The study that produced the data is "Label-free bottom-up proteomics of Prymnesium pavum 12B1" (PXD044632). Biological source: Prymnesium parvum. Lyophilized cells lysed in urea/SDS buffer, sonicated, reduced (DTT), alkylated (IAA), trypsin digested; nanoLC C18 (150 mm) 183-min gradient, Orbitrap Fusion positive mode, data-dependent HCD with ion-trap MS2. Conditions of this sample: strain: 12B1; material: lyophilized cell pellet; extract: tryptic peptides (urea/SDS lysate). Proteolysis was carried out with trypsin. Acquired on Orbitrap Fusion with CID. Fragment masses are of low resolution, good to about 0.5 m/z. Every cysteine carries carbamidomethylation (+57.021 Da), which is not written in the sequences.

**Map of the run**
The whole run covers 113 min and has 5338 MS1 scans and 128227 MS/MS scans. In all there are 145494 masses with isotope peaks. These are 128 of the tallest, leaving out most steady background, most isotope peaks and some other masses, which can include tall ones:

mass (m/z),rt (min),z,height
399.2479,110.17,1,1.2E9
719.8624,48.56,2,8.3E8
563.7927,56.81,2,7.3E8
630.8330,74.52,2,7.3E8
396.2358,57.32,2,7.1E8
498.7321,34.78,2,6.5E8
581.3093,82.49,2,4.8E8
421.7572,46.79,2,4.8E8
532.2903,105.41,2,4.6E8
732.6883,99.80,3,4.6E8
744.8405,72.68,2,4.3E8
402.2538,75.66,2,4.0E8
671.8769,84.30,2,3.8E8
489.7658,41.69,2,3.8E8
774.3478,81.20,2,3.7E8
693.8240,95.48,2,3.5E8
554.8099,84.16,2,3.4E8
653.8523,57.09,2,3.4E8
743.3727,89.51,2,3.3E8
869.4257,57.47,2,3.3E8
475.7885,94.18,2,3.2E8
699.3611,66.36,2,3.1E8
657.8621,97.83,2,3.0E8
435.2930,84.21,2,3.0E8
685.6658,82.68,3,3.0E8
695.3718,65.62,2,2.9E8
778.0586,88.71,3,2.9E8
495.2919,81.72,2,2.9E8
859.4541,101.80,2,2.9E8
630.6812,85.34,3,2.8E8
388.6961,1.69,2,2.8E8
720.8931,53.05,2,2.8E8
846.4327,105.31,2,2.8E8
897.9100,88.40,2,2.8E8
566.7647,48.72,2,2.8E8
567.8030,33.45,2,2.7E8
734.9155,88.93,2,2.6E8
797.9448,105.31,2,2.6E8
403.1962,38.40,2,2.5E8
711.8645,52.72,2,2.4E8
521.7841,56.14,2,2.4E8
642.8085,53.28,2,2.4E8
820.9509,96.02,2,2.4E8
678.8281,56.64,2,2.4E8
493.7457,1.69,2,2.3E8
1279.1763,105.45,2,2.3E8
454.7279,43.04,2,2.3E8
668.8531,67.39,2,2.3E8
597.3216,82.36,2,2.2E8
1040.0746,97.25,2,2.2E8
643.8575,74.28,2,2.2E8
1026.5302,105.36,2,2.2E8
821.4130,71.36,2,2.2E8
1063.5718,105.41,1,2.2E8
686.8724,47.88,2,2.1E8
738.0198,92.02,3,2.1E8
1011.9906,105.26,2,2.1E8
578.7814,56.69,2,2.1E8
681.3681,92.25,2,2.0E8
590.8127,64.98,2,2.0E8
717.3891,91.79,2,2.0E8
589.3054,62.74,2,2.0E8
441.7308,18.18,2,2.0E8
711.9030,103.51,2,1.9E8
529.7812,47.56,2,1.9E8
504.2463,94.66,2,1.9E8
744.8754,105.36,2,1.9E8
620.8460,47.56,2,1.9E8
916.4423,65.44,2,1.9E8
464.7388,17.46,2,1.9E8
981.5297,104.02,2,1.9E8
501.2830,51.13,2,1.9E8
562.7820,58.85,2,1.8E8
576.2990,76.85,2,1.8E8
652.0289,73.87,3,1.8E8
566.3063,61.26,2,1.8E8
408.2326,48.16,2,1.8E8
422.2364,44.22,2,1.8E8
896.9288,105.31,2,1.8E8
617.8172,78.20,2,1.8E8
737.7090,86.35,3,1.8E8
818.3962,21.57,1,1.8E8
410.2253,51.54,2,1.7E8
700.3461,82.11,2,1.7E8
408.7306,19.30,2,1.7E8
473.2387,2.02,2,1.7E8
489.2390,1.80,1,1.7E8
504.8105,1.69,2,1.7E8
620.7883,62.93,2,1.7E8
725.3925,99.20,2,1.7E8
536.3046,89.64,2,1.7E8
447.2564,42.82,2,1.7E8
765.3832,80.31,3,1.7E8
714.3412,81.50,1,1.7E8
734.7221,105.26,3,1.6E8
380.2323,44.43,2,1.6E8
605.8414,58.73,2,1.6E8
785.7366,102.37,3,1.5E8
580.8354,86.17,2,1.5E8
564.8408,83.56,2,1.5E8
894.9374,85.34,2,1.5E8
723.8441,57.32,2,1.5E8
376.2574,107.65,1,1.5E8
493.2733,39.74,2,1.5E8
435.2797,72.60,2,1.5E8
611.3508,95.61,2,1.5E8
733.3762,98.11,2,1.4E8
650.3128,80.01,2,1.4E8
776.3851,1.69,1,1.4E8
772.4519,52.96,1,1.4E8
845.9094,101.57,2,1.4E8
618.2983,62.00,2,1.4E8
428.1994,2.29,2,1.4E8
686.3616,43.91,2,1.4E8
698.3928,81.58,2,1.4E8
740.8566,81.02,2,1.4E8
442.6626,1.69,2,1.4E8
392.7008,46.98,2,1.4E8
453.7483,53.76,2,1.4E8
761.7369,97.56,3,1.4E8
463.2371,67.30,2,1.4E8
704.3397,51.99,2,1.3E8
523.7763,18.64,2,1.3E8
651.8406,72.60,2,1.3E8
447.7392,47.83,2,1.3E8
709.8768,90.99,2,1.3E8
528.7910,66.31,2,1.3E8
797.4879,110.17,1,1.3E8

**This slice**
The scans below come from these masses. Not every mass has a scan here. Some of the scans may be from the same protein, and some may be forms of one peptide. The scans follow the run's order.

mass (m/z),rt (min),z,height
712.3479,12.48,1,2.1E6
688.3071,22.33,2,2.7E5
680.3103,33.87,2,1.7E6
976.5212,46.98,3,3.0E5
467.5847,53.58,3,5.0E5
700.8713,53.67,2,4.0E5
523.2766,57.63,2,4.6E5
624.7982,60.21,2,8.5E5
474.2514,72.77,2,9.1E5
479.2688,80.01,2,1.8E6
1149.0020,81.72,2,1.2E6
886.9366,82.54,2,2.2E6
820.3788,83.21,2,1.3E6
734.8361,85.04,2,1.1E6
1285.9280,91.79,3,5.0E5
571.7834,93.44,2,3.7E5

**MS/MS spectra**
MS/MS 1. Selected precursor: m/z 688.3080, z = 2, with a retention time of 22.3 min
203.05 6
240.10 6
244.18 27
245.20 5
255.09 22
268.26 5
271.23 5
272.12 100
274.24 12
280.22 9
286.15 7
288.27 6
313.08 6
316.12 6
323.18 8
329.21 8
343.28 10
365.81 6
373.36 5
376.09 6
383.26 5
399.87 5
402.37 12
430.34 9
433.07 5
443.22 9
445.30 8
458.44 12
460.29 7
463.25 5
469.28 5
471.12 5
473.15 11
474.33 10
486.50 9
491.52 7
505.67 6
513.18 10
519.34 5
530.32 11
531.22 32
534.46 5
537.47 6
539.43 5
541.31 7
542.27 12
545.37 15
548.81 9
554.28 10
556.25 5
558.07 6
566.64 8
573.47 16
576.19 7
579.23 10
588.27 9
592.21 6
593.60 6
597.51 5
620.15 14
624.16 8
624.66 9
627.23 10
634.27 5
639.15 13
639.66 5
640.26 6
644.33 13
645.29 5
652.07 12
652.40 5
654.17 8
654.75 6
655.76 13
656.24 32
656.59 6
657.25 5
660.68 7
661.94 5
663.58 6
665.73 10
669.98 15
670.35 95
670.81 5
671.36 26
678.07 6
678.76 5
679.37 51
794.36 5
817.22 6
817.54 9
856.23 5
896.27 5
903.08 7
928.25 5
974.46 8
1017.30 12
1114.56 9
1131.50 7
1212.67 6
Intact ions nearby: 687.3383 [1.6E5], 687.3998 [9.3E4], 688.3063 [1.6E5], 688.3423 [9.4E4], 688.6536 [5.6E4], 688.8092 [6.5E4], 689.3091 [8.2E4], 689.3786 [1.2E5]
Ranked matches: {"M[+15.9949]PNTVNDDAPTGK": "almost certain"}
Source protein: Non-specific serine/threonine protein kinase (AB1Y20_014301, A0AB34IFE2)
Peak labels:
402.37  y4
443.22  b4-NH3
460.29  b4
473.15  y5
531.22  a5
542.27  b5-NH3
588.27  y6
656.24  b6-NH3
679.37  prec-H2O(2+)
817.22  y8
974.46  b9
1017.30  y10
1131.50  y11

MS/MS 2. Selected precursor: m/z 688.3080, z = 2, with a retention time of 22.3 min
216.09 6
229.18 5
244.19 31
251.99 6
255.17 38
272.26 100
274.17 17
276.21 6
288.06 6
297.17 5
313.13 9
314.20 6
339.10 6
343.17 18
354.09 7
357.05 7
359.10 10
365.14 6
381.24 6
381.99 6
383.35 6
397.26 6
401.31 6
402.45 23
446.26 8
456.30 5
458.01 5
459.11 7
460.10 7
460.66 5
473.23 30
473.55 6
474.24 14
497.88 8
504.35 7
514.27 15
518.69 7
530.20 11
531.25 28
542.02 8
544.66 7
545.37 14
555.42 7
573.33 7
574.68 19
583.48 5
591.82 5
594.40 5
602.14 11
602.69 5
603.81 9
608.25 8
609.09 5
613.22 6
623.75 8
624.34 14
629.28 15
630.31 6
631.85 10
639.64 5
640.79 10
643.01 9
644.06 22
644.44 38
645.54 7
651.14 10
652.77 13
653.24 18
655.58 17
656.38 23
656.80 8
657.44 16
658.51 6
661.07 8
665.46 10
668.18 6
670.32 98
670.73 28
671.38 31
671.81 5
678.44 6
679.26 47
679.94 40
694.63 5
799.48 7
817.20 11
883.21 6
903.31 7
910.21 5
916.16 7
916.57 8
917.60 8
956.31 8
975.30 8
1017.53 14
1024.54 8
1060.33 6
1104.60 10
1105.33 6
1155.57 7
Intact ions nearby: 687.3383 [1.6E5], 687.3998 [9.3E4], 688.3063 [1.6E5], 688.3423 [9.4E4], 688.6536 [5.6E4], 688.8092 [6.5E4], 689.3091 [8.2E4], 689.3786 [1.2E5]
The same precursor as scan 1 and at about the same time. Shared peaks include that scan's y4, y5, y8 and y10.
Ranked matches: {"M[+15.9949]PNTVNDDAPTGK": "highly likely"}
Source protein: Non-specific serine/threonine protein kinase (AB1Y20_014301, A0AB34IFE2)
Peak labels:
359.10  b3
402.45  y4
456.30  y5-NH3
473.23  y5
531.25  a5
656.38  b6-NH3
679.26  prec-H2O(2+)
799.48  y8-H2O
817.20  y8
903.31  b8
916.57  y9
956.31  b9-H2O
1017.53  y10
1155.57  b11-NH3

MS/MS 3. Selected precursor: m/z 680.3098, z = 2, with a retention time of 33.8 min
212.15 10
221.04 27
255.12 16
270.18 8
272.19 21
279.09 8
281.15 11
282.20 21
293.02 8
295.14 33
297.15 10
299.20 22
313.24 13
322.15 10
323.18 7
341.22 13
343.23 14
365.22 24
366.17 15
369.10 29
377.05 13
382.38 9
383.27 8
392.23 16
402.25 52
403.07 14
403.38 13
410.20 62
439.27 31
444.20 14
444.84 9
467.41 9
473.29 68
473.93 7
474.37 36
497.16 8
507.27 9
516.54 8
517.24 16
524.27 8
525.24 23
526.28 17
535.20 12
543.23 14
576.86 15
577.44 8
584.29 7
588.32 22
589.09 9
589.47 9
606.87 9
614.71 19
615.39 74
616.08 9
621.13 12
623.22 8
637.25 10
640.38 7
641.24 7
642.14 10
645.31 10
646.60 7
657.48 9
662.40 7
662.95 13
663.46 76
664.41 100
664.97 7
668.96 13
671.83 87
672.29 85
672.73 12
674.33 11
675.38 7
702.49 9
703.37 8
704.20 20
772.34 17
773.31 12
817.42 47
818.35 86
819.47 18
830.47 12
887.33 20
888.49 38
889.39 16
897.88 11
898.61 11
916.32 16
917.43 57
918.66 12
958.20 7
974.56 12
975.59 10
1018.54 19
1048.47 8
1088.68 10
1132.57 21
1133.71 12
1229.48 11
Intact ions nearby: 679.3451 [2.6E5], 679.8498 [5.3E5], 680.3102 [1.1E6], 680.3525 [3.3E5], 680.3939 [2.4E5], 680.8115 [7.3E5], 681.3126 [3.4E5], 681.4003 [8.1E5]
Relative to scan 1, the neutral mass is about 16.00 Da lighter. Recurring here: scan 1's y4, y5, y6 and y8. Shifted by that mass: that scan's b4 to 444.20.
Ranked matches: {"MPNTVNDDAPTGK": "almost certain"}
Source protein: Non-specific serine/threonine protein kinase (AB1Y20_014301, A0AB34IFE2)
Peak labels:
295.14  y6(2+)
343.23  b3
402.25  y4
403.07  y4 iso1
444.20  b4
473.29  y5
525.24  b5-H2O
543.23  b5
588.32  y6
640.38  b6-NH3
672.29  prec-NH3(2+)
703.37  y7
772.34  b7
817.42  y8
887.33  b8
916.32  y9

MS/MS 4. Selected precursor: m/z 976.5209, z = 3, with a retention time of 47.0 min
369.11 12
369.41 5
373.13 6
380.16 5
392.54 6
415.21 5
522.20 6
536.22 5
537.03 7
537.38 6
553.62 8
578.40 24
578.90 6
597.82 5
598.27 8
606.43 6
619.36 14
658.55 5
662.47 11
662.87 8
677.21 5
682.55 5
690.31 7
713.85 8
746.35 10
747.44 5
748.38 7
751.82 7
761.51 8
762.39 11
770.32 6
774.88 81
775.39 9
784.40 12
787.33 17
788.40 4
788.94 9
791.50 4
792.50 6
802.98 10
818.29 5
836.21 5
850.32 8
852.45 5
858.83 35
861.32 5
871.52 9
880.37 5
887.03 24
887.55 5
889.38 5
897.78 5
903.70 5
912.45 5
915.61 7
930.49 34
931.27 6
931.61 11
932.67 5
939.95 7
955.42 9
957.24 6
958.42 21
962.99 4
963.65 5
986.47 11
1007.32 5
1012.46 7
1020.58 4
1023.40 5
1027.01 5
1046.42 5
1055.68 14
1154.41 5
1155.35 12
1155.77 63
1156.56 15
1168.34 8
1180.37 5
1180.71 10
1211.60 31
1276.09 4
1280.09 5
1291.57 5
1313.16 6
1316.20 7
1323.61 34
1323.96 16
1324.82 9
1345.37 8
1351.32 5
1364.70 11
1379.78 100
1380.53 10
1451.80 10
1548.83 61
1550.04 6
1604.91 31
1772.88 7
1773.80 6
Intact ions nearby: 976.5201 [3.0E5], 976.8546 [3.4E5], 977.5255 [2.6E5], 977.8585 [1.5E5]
Ranked matches: {"AKPQPAPQPAPQPAPQPAPQPAPQPAPPR": "almost certain"}
Source protein: mRNA-decapping enzyme-like protein (AB1Y20_013247, A0AB34IKP3)
Peak labels:
369.11  y3
522.20  b5
537.38  y5
578.40  y11(2+)
606.43  b12(2+)
662.47  y13(2+) or a7
762.39  y7
774.88  y15(2+)
802.98  b16(2+)
818.29  b8
858.83  y17(2+)
887.03  b18(2+)
912.45  y9-H2O
915.61  b9
930.49  y9
958.42  a10
986.47  b10
1055.68  y21(2+)
1155.77  y11
1168.34  y23(2+)
1211.60  b12
1280.09  b26(2+)
1316.20  y26(2+)
1323.61  y13
1364.70  y27(2+)
1379.78  b14
1451.80  y14
1548.83  y15
1604.91  b16
1772.88  b18
1773.80  b18 iso1

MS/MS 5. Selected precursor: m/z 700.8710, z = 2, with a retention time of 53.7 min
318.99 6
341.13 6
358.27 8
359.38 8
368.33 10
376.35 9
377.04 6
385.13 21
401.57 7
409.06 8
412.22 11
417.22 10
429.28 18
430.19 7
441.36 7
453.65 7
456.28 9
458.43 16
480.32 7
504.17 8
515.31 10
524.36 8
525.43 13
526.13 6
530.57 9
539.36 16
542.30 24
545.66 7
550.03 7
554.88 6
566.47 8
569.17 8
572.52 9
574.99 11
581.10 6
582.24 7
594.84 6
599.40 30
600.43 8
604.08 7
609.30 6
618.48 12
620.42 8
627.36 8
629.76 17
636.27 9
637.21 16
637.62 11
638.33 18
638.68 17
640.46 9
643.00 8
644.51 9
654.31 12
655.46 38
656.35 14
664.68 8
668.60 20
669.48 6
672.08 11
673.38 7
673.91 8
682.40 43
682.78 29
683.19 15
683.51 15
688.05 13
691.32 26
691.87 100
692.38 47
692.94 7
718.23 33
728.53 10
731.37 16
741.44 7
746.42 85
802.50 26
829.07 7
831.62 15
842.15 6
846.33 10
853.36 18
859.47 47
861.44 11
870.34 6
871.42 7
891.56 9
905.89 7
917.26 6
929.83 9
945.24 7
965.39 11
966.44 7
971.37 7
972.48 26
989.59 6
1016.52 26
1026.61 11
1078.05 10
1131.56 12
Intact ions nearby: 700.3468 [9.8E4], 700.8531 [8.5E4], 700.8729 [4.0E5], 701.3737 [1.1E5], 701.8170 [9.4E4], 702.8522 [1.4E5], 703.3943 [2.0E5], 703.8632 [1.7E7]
Ranked matches: {"RLDVDENAIVTR": "highly likely"}
Source protein: Non-specific serine/threonine protein kinase (AB1Y20_014301, A0AB34IFE2)
Peak labels:
358.27  y3-NH3
368.33  b3-NH3
385.13  b3
456.28  a4
542.30  y5-NH3
582.24  b5-NH3
599.40  b5
600.43  b5 iso1
673.38  y6
691.87  prec-H2O(2+)
728.53  b6
802.50  y7
1016.52  y9
1026.61  b9
1131.56  y10

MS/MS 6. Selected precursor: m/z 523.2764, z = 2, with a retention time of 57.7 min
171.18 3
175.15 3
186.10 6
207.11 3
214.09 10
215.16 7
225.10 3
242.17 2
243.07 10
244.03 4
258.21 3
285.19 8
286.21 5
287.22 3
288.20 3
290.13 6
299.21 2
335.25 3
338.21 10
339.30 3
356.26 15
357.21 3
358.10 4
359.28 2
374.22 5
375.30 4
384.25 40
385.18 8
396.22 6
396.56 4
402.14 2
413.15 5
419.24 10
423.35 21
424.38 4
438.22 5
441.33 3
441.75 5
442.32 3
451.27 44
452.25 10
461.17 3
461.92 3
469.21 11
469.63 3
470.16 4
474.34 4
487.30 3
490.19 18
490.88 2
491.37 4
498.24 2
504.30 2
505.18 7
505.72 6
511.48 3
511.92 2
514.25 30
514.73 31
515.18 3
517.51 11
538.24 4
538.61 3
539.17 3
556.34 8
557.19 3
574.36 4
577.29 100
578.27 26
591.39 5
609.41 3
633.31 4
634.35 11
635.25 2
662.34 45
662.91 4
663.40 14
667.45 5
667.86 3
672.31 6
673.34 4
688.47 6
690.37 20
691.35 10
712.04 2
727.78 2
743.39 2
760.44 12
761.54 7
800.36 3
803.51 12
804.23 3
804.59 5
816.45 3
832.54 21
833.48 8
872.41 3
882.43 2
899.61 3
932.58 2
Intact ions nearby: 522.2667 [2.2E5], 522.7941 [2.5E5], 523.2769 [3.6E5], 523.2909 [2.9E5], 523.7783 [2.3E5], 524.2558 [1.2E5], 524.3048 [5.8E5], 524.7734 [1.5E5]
Ranked matches: {"ELLISAEDR": "almost certain"}
Source protein: Non-specific serine/threonine protein kinase (AB1Y20_014301, A0AB34IFE2)
Peak labels:
175.15  y1
225.10  b2-H2O
243.07  b2
290.13  y2
338.21  b3-H2O
356.26  b3
357.21  b3 iso1
419.24  y3
451.27  b4-H2O
452.25  b4-H2O iso1
469.21  b4
490.19  y4
514.73  prec-H2O(2+)
556.34  b5
557.19  b5 iso1
577.29  y5
578.27  y5 iso1
609.41  b6-H2O
672.31  y6-H2O
690.37  y6
691.35  y6 iso1
803.51  y7

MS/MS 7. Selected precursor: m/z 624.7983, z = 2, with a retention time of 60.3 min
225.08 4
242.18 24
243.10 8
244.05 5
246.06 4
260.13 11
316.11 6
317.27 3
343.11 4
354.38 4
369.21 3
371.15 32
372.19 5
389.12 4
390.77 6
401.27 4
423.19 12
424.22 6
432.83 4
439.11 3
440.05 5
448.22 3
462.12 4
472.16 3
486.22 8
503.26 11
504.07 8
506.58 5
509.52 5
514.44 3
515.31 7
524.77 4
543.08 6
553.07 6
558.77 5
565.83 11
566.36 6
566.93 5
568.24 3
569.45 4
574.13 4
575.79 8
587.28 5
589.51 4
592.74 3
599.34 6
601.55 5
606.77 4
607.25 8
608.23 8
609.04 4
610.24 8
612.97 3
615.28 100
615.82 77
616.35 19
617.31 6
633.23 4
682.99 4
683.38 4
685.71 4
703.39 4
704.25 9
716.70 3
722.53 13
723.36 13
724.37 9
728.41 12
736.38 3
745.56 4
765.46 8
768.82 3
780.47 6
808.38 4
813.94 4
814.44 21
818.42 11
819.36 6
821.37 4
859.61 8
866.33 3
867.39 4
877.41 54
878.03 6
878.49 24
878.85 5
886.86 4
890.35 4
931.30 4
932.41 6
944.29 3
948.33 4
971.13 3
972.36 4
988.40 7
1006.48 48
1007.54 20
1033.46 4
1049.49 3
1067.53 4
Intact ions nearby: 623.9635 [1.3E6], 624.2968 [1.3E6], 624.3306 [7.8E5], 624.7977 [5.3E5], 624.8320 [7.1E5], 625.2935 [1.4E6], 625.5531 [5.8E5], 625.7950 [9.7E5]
Ranked matches: {"Q[+0.9840]MENELNELK": "about even", "QMENELNELK with an M+1 precursor": "less likely"}
The 1 Da shift has two readings: isotope or deamidation.
Source protein: Non-specific serine/threonine protein kinase (AB1Y20_014301, A0AB34IFE2)
Peak labels for the leading candidate:
242.18  y2-H2O
260.13  y2
389.12  y3
486.22  y4-NH3 or b4-H2O
503.26  y4
599.34  y5-NH3
615.82  prec-H2O(2+)
633.23  b5
728.41  y6-NH3
859.61  y7
972.36  b8-NH3
988.40  y8

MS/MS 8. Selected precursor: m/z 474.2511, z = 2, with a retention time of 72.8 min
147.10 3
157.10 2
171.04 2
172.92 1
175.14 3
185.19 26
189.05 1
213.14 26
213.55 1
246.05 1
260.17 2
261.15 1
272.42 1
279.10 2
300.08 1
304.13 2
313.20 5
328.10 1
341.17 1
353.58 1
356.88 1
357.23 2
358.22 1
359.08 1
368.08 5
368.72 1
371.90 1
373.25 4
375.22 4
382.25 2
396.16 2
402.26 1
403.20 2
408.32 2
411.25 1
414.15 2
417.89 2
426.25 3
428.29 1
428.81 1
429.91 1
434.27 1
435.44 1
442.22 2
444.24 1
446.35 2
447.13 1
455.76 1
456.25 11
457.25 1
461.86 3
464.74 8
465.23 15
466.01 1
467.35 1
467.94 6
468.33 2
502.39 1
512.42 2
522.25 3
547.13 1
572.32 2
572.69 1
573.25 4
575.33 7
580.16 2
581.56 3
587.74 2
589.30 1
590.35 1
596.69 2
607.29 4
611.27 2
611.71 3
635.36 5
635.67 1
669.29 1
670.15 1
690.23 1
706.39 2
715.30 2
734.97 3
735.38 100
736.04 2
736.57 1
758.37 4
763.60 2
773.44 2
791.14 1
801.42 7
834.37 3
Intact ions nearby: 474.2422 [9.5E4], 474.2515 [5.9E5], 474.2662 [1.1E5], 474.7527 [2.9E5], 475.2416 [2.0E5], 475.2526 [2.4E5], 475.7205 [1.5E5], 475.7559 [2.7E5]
Ranked matches: {"LVCEWLK": "almost certain"}
Source protein: Non-specific serine/threonine protein kinase (AB1Y20_014301, A0AB34IFE2)
Peak labels:
147.10  y1
185.19  a2
213.14  b2
260.17  y2
373.25  b3
446.35  y3
465.23  prec-H2O(2+)
575.33  y4
735.38  y5
801.42  b6
834.37  y6

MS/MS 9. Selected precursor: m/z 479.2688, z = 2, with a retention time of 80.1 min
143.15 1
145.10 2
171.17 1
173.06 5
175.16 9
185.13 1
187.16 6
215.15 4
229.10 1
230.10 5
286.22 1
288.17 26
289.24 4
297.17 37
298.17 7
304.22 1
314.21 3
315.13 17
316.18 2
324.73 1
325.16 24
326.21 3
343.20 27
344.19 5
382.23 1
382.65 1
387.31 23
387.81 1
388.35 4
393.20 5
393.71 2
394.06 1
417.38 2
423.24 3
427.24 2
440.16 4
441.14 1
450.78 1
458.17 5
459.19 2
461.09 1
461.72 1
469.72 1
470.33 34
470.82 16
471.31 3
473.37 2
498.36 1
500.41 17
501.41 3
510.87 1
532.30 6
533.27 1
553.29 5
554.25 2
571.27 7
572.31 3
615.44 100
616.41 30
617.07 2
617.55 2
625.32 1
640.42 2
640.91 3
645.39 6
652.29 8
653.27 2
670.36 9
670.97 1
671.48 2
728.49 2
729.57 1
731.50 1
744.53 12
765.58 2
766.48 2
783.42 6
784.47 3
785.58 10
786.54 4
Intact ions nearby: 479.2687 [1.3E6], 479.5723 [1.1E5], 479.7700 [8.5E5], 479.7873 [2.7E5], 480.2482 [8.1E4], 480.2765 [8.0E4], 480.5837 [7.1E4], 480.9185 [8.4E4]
Ranked matches: {"GDGIDLVLR": "almost certain"}
Source protein: Non-specific serine/threonine protein kinase (AB1Y20_014301, A0AB34IFE2)
Peak labels:
173.06  b2
175.16  y1
230.10  b3
288.17  y2
315.13  a4
325.16  b4-H2O
343.20  b4
387.31  y3
440.16  b5-H2O
441.14  b5-H2O iso1
458.17  b5
470.33  prec-H2O(2+)
500.41  y4
501.41  y4 iso1
553.29  b6-H2O
554.25  b6-H2O iso1
571.27  b6
572.31  b6 iso1
615.44  y5
616.41  y5 iso1
652.29  b7-H2O
653.27  b7-H2O iso1
670.36  b7
728.49  y6
783.42  b8
784.47  b8 iso1
785.58  y7
786.54  y7 iso1

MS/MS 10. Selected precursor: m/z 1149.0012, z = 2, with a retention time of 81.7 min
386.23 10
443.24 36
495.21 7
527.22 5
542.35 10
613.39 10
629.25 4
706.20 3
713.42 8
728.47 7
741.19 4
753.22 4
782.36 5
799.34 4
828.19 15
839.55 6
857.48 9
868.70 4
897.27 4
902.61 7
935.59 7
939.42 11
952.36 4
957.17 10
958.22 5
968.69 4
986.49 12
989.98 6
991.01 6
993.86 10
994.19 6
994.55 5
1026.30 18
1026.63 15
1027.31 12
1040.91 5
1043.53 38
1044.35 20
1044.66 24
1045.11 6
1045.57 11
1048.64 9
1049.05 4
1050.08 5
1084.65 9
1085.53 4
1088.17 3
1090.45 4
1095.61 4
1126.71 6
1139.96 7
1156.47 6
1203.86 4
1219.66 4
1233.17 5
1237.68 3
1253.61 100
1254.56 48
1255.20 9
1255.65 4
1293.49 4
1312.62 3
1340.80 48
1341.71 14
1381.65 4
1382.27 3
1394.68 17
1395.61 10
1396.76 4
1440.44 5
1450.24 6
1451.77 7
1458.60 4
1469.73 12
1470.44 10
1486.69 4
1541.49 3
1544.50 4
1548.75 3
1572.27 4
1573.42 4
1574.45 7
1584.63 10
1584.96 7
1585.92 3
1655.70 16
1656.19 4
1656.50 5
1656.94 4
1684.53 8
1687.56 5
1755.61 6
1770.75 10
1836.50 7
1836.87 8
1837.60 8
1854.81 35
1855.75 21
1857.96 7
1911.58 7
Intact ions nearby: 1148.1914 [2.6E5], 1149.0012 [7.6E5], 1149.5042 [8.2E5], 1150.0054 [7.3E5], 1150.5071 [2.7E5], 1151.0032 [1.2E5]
Ranked matches: {"YFESDADESPLGEEDAVGPAAK": "almost certain"}
Source protein: Non-specific serine/threonine protein kinase (AB1Y20_014301, A0AB34IFE2)
Peak labels:
386.23  y4
443.24  y5
527.22  b4
542.35  y6
613.39  y7
713.42  b6
728.47  y8
828.19  b7
857.48  y9
939.42  b8-H2O
957.17  b8
958.22  b8 iso1
986.49  y10
993.86  y20(2+)
1026.30  b9-H2O
1043.53  y11
1044.35  b9
1253.61  y13
1293.49  b12-H2O
1340.80  y14
1341.71  y14 iso1
1451.77  y15-H2O
1469.73  y15
1584.63  y16
1655.70  y17
1684.53  b15
1755.61  b16
1770.75  y18
1836.87  b17-H2O
1854.81  b17
1855.75  b17 iso1
1857.96  y19

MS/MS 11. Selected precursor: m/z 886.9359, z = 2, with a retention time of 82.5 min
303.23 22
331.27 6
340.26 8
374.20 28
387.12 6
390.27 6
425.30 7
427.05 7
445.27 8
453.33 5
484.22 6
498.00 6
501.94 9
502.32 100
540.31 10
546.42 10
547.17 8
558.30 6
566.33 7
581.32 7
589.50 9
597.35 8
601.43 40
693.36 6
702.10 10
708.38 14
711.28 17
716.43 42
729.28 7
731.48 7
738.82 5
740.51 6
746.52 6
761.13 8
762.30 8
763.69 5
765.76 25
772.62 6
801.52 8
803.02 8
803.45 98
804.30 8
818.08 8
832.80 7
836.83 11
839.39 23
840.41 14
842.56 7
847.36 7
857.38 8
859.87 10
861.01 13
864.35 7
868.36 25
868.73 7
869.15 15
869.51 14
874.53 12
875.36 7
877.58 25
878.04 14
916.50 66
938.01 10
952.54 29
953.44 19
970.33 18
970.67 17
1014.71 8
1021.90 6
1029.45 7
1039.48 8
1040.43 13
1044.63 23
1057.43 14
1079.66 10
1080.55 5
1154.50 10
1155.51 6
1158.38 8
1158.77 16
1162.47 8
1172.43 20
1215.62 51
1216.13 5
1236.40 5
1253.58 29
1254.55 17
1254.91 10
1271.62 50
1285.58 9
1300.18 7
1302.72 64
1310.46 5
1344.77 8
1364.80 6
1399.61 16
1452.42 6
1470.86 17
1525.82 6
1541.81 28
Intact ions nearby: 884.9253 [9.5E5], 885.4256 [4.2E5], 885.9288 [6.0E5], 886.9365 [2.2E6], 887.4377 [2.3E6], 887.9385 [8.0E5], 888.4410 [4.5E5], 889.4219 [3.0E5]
Ranked matches: {"ELDLSGNQLSDVGAAAGR": "almost certain"}
Source protein: Non-specific serine/threonine protein kinase (AB1Y20_014301, A0AB34IFE2)
Peak labels:
303.23  y3
340.26  b3-H2O
374.20  y4
445.27  y5
453.33  b4-H2O
484.22  y6-H2O
502.32  y6
540.31  b5-H2O
558.30  b5
597.35  b6-H2O
601.43  y7
708.38  y15(2+)
716.43  y8
729.28  b7
803.45  y9
804.30  y9 iso1
839.39  b8-H2O
857.38  b8
878.04  prec-H2O(2+)
916.50  y10
952.54  b9-H2O
953.44  b9-H2O iso1
970.67  b9
1039.48  b10-H2O
1044.63  y11
1057.43  b10
1154.50  b11-H2O
1158.77  y12
1215.62  y13
1253.58  b12-H2O
1254.55  b12-H2O iso1
1271.62  b12
1302.72  y14
1399.61  b14
1470.86  b15
1541.81  b16

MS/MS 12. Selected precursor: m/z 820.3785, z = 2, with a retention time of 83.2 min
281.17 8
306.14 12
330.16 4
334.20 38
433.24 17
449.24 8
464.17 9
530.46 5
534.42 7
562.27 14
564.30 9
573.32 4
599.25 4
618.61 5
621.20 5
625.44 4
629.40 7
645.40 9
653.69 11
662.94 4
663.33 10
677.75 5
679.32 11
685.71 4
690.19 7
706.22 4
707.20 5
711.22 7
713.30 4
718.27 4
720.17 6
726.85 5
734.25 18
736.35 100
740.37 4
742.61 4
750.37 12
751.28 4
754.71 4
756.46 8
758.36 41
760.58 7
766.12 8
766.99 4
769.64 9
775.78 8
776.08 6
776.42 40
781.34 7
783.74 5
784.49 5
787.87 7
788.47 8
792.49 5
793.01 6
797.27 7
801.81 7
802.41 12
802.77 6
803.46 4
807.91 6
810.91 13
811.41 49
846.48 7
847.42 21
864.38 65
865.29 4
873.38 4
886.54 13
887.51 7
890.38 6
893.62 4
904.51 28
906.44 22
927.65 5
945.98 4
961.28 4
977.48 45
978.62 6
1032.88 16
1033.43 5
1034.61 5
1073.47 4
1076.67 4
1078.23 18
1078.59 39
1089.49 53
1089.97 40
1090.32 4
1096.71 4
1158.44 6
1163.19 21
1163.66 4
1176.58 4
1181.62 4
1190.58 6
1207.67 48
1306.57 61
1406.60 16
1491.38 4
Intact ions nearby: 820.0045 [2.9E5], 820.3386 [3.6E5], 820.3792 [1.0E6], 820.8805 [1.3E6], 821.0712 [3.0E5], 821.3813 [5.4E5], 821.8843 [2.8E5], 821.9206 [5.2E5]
Ranked matches: {"FWVETLQGDDSGASK": "almost certain"}
Source protein: Non-specific serine/threonine protein kinase (AB1Y20_014301, A0AB34IFE2)
Peak labels:
306.14  a2
334.20  b2
433.24  b3
449.24  y5
562.27  b4
564.30  y6
645.40  b5-H2O
653.69  y13(2+)
663.33  b5
679.32  y7
718.27  y8-H2O
736.35  y8
758.36  b6-H2O
776.42  b6
811.41  prec-H2O(2+)
846.48  y9-H2O
847.42  y9-NH3
864.38  y9
865.29  y9 iso1
886.54  b7-H2O
904.51  b7
977.48  y10
978.62  y10 iso1
1076.67  b9
1078.59  y11
1190.58  y12-NH3
1207.67  y12
1306.57  y13
1406.60  b13

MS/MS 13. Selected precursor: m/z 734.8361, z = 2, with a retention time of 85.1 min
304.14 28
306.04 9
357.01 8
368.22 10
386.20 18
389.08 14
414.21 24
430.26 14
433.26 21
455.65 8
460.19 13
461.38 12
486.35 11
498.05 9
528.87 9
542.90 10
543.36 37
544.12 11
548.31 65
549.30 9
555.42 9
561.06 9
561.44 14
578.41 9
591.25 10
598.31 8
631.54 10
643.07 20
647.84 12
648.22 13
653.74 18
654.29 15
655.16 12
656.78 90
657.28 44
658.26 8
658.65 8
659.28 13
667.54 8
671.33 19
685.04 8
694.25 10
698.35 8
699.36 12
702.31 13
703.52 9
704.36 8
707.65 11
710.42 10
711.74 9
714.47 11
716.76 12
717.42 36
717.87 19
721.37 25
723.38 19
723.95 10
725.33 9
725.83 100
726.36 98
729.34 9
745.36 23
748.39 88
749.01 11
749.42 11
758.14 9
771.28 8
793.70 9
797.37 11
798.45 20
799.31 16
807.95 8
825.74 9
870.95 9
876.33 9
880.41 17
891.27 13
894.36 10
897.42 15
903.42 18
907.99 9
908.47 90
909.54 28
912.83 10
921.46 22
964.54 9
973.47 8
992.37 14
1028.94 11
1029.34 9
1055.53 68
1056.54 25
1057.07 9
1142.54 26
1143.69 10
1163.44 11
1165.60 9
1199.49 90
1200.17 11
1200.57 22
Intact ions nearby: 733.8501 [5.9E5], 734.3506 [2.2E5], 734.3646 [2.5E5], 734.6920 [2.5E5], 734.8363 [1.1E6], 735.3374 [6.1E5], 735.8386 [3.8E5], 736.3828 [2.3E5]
Ranked matches: {"GVLGSFCSLDEER": "almost certain"}
Source protein: Non-specific serine/threonine protein kinase (AB1Y20_014301, A0AB34IFE2)
Peak labels:
304.14  y2
414.21  b5
433.26  y3
543.36  b6-H2O
548.31  y4
549.30  y4 iso1
561.44  b6
656.78  y11(2+)
721.37  b7
725.83  prec-H2O(2+)
748.39  y6
908.47  y7
909.54  y7 iso1
921.46  b9
1055.53  y8
1056.54  y8 iso1
1142.54  y9
1143.69  y9 iso1
1165.60  b11
1199.49  y10

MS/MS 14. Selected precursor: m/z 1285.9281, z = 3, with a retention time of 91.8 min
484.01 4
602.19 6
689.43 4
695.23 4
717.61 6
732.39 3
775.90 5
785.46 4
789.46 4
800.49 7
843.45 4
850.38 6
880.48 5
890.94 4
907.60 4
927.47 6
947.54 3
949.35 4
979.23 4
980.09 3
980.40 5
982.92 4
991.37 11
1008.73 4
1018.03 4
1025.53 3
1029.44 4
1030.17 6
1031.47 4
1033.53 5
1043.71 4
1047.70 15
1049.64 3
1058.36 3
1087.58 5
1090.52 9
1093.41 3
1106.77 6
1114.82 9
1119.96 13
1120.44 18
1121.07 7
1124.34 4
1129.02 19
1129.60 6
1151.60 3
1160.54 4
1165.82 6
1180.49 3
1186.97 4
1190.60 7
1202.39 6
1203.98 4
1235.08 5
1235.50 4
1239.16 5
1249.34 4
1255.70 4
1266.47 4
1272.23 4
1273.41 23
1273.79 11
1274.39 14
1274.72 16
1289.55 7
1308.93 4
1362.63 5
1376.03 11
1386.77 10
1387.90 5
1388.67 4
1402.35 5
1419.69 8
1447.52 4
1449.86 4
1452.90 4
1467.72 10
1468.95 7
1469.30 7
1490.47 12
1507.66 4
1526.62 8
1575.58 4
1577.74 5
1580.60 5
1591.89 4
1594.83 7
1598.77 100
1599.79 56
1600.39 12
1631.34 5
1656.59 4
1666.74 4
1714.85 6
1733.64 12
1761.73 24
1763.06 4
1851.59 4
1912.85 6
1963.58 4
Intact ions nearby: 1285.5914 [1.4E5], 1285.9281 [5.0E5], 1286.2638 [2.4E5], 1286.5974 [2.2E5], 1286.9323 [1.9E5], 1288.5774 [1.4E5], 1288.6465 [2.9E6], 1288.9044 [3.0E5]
Ranked matches: {"QLQQHAATADDSLGASAEGELYPDLPADATEEAVNEK with an M+1 precursor": "highly likely"}
Source protein: Non-specific serine/threonine protein kinase (AB1Y20_014301, A0AB34IFE2)
Peak labels:
949.35  b9
991.37  b20(2+)
1047.70  b21(2+)
1119.96  y33(3+) or b22-H2O(2+)
1129.02  b22(2+)
1235.08  b24(2+)
1266.47  b12
1273.41  y12
1362.63  b13-NH3
1376.03  b27(2+)
1386.77  y13
1387.90  y13 iso1
1419.69  b14-NH3
1507.66  b15
1577.74  b16-NH3
1594.83  b16
1598.77  y15
1599.79  y15 iso1
1733.64  b34(2+)
1761.73  y16

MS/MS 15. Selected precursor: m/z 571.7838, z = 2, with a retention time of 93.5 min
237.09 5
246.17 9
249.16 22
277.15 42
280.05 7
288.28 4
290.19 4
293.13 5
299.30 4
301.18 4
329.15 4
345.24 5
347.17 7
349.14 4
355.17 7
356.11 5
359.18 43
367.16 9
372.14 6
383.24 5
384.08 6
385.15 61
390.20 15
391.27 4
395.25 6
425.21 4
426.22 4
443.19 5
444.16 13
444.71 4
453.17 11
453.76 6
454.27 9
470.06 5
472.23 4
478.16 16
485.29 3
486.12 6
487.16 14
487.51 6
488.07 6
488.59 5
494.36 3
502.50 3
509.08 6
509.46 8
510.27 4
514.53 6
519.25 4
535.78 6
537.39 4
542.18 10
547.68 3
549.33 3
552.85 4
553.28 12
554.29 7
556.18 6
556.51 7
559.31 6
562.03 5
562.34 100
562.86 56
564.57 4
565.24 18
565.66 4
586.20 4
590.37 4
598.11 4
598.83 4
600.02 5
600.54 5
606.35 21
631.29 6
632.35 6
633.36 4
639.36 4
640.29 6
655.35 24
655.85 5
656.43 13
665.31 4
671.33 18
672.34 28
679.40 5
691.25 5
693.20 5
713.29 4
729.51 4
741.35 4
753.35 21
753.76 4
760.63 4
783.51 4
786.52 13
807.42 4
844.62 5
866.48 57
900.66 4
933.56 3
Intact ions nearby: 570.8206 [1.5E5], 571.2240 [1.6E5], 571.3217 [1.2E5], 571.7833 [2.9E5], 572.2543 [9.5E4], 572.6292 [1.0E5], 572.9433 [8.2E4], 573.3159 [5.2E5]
Ranked matches: {"FELFQMTAR": "almost certain"}
Source protein: Non-specific serine/threonine protein kinase (AB1Y20_014301, A0AB34IFE2)
Peak labels:
246.17  y2
249.16  a2
277.15  b2
347.17  y3
390.20  b3
391.27  b3 iso1
478.16  y4
519.25  b4-H2O
562.34  prec-H2O(2+)
606.35  y5
665.31  b5
753.35  y6
866.48  y7

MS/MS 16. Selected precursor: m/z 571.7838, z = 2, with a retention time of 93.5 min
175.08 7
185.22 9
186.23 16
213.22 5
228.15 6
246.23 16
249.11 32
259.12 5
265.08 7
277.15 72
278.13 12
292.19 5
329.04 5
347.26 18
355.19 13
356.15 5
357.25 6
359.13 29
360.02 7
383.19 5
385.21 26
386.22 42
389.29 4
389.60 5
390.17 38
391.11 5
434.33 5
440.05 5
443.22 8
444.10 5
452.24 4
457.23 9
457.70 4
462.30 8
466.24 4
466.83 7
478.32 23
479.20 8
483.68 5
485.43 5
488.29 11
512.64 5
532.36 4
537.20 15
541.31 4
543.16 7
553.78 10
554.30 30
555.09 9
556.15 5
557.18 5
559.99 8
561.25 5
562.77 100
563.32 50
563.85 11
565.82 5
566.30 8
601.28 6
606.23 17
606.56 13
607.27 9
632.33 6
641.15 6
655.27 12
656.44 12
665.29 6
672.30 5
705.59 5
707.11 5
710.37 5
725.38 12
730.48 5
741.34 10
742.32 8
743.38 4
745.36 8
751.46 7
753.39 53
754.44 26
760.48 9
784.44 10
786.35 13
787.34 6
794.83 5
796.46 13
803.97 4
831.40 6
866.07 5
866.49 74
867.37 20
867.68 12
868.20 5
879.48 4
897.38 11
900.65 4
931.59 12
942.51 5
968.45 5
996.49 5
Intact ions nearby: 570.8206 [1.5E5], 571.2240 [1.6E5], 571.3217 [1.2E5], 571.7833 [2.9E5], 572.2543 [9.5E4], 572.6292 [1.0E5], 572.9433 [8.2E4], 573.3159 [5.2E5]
The same precursor as scan 15 and at about the same time. Recurring here: that scan's b3, b5, y2, y3, y4, y5, y6 and y7.
Ranked matches: {"FELFQMTAR": "almost certain"}
Source protein: Non-specific serine/threonine protein kinase (AB1Y20_014301, A0AB34IFE2)
Peak labels:
175.08  y1
228.15  y2-H2O
246.23  y2
249.11  a2
259.12  b2-H2O
277.15  b2
347.26  y3
390.17  b3
391.11  b3 iso1
478.32  y4
479.20  y4 iso1
537.20  b4
562.77  prec-H2O(2+)
606.23  y5
665.29  b5
753.39  y6
754.44  y6 iso1
796.46  b6
866.49  y7
867.37  y7 iso1
879.48  b7-H2O
897.38  b7
968.45  b8

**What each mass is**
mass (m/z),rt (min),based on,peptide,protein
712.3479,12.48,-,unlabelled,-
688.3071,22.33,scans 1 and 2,M[+15.9949]PNTVNDDAPTGK,Non-specific serine/threonine protein kinase (A0AB34IFE2)
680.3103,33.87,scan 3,MPNTVNDDAPTGK,Non-specific serine/threonine protein kinase (A0AB34IFE2)
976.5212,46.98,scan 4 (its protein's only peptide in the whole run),AKPQPAPQPAPQPAPQPAPQPAPQPAPPR,mRNA-decapping enzyme-like protein (A0AB34IKP3) (rests on one peptide)
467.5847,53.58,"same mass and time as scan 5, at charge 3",RLDVDENAIVTR,Non-specific serine/threonine protein kinase (A0AB34IFE2)
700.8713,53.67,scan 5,RLDVDENAIVTR,Non-specific serine/threonine protein kinase (A0AB34IFE2)
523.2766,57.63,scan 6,ELLISAEDR,Non-specific serine/threonine protein kinase (A0AB34IFE2)
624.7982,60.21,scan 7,Q[+0.9840]MENELNELK (uncertain),Non-specific serine/threonine protein kinase (A0AB34IFE2)
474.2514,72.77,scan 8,LVCEWLK,Non-specific serine/threonine protein kinase (A0AB34IFE2)
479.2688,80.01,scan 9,GDGIDLVLR,Non-specific serine/threonine protein kinase (A0AB34IFE2)
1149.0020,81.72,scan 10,YFESDADESPLGEEDAVGPAAK,Non-specific serine/threonine protein kinase (A0AB34IFE2)
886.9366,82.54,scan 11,ELDLSGNQLSDVGAAAGR,Non-specific serine/threonine protein kinase (A0AB34IFE2)
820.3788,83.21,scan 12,FWVETLQGDDSGASK,Non-specific serine/threonine protein kinase (A0AB34IFE2)
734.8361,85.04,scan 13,GVLGSFCSLDEER,Non-specific serine/threonine protein kinase (A0AB34IFE2)
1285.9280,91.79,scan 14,QLQQHAATADDSLGASAEGELYPDLPADATEEAVNEK with an M+1 precursor,Non-specific serine/threonine protein kinase (A0AB34IFE2)
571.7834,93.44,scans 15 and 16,FELFQMTAR,Non-specific serine/threonine protein kinase (A0AB34IFE2)

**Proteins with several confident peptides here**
- Scans 1, 2, 3, 5, 6, 7, 8, 9, 10, 11, 12, 13, 14, 15 and 16: 12 peptides of Non-specific serine/threonine protein kinase (AB1Y20_014301, A0AB34IFE2). These scans cover residues 31-42, 189-206, 467-488, 655-663, 771-777, 1121-1133, 1331-1386, 1554-1568, 1734-1746 and 1748-1756 of its 2088 residues.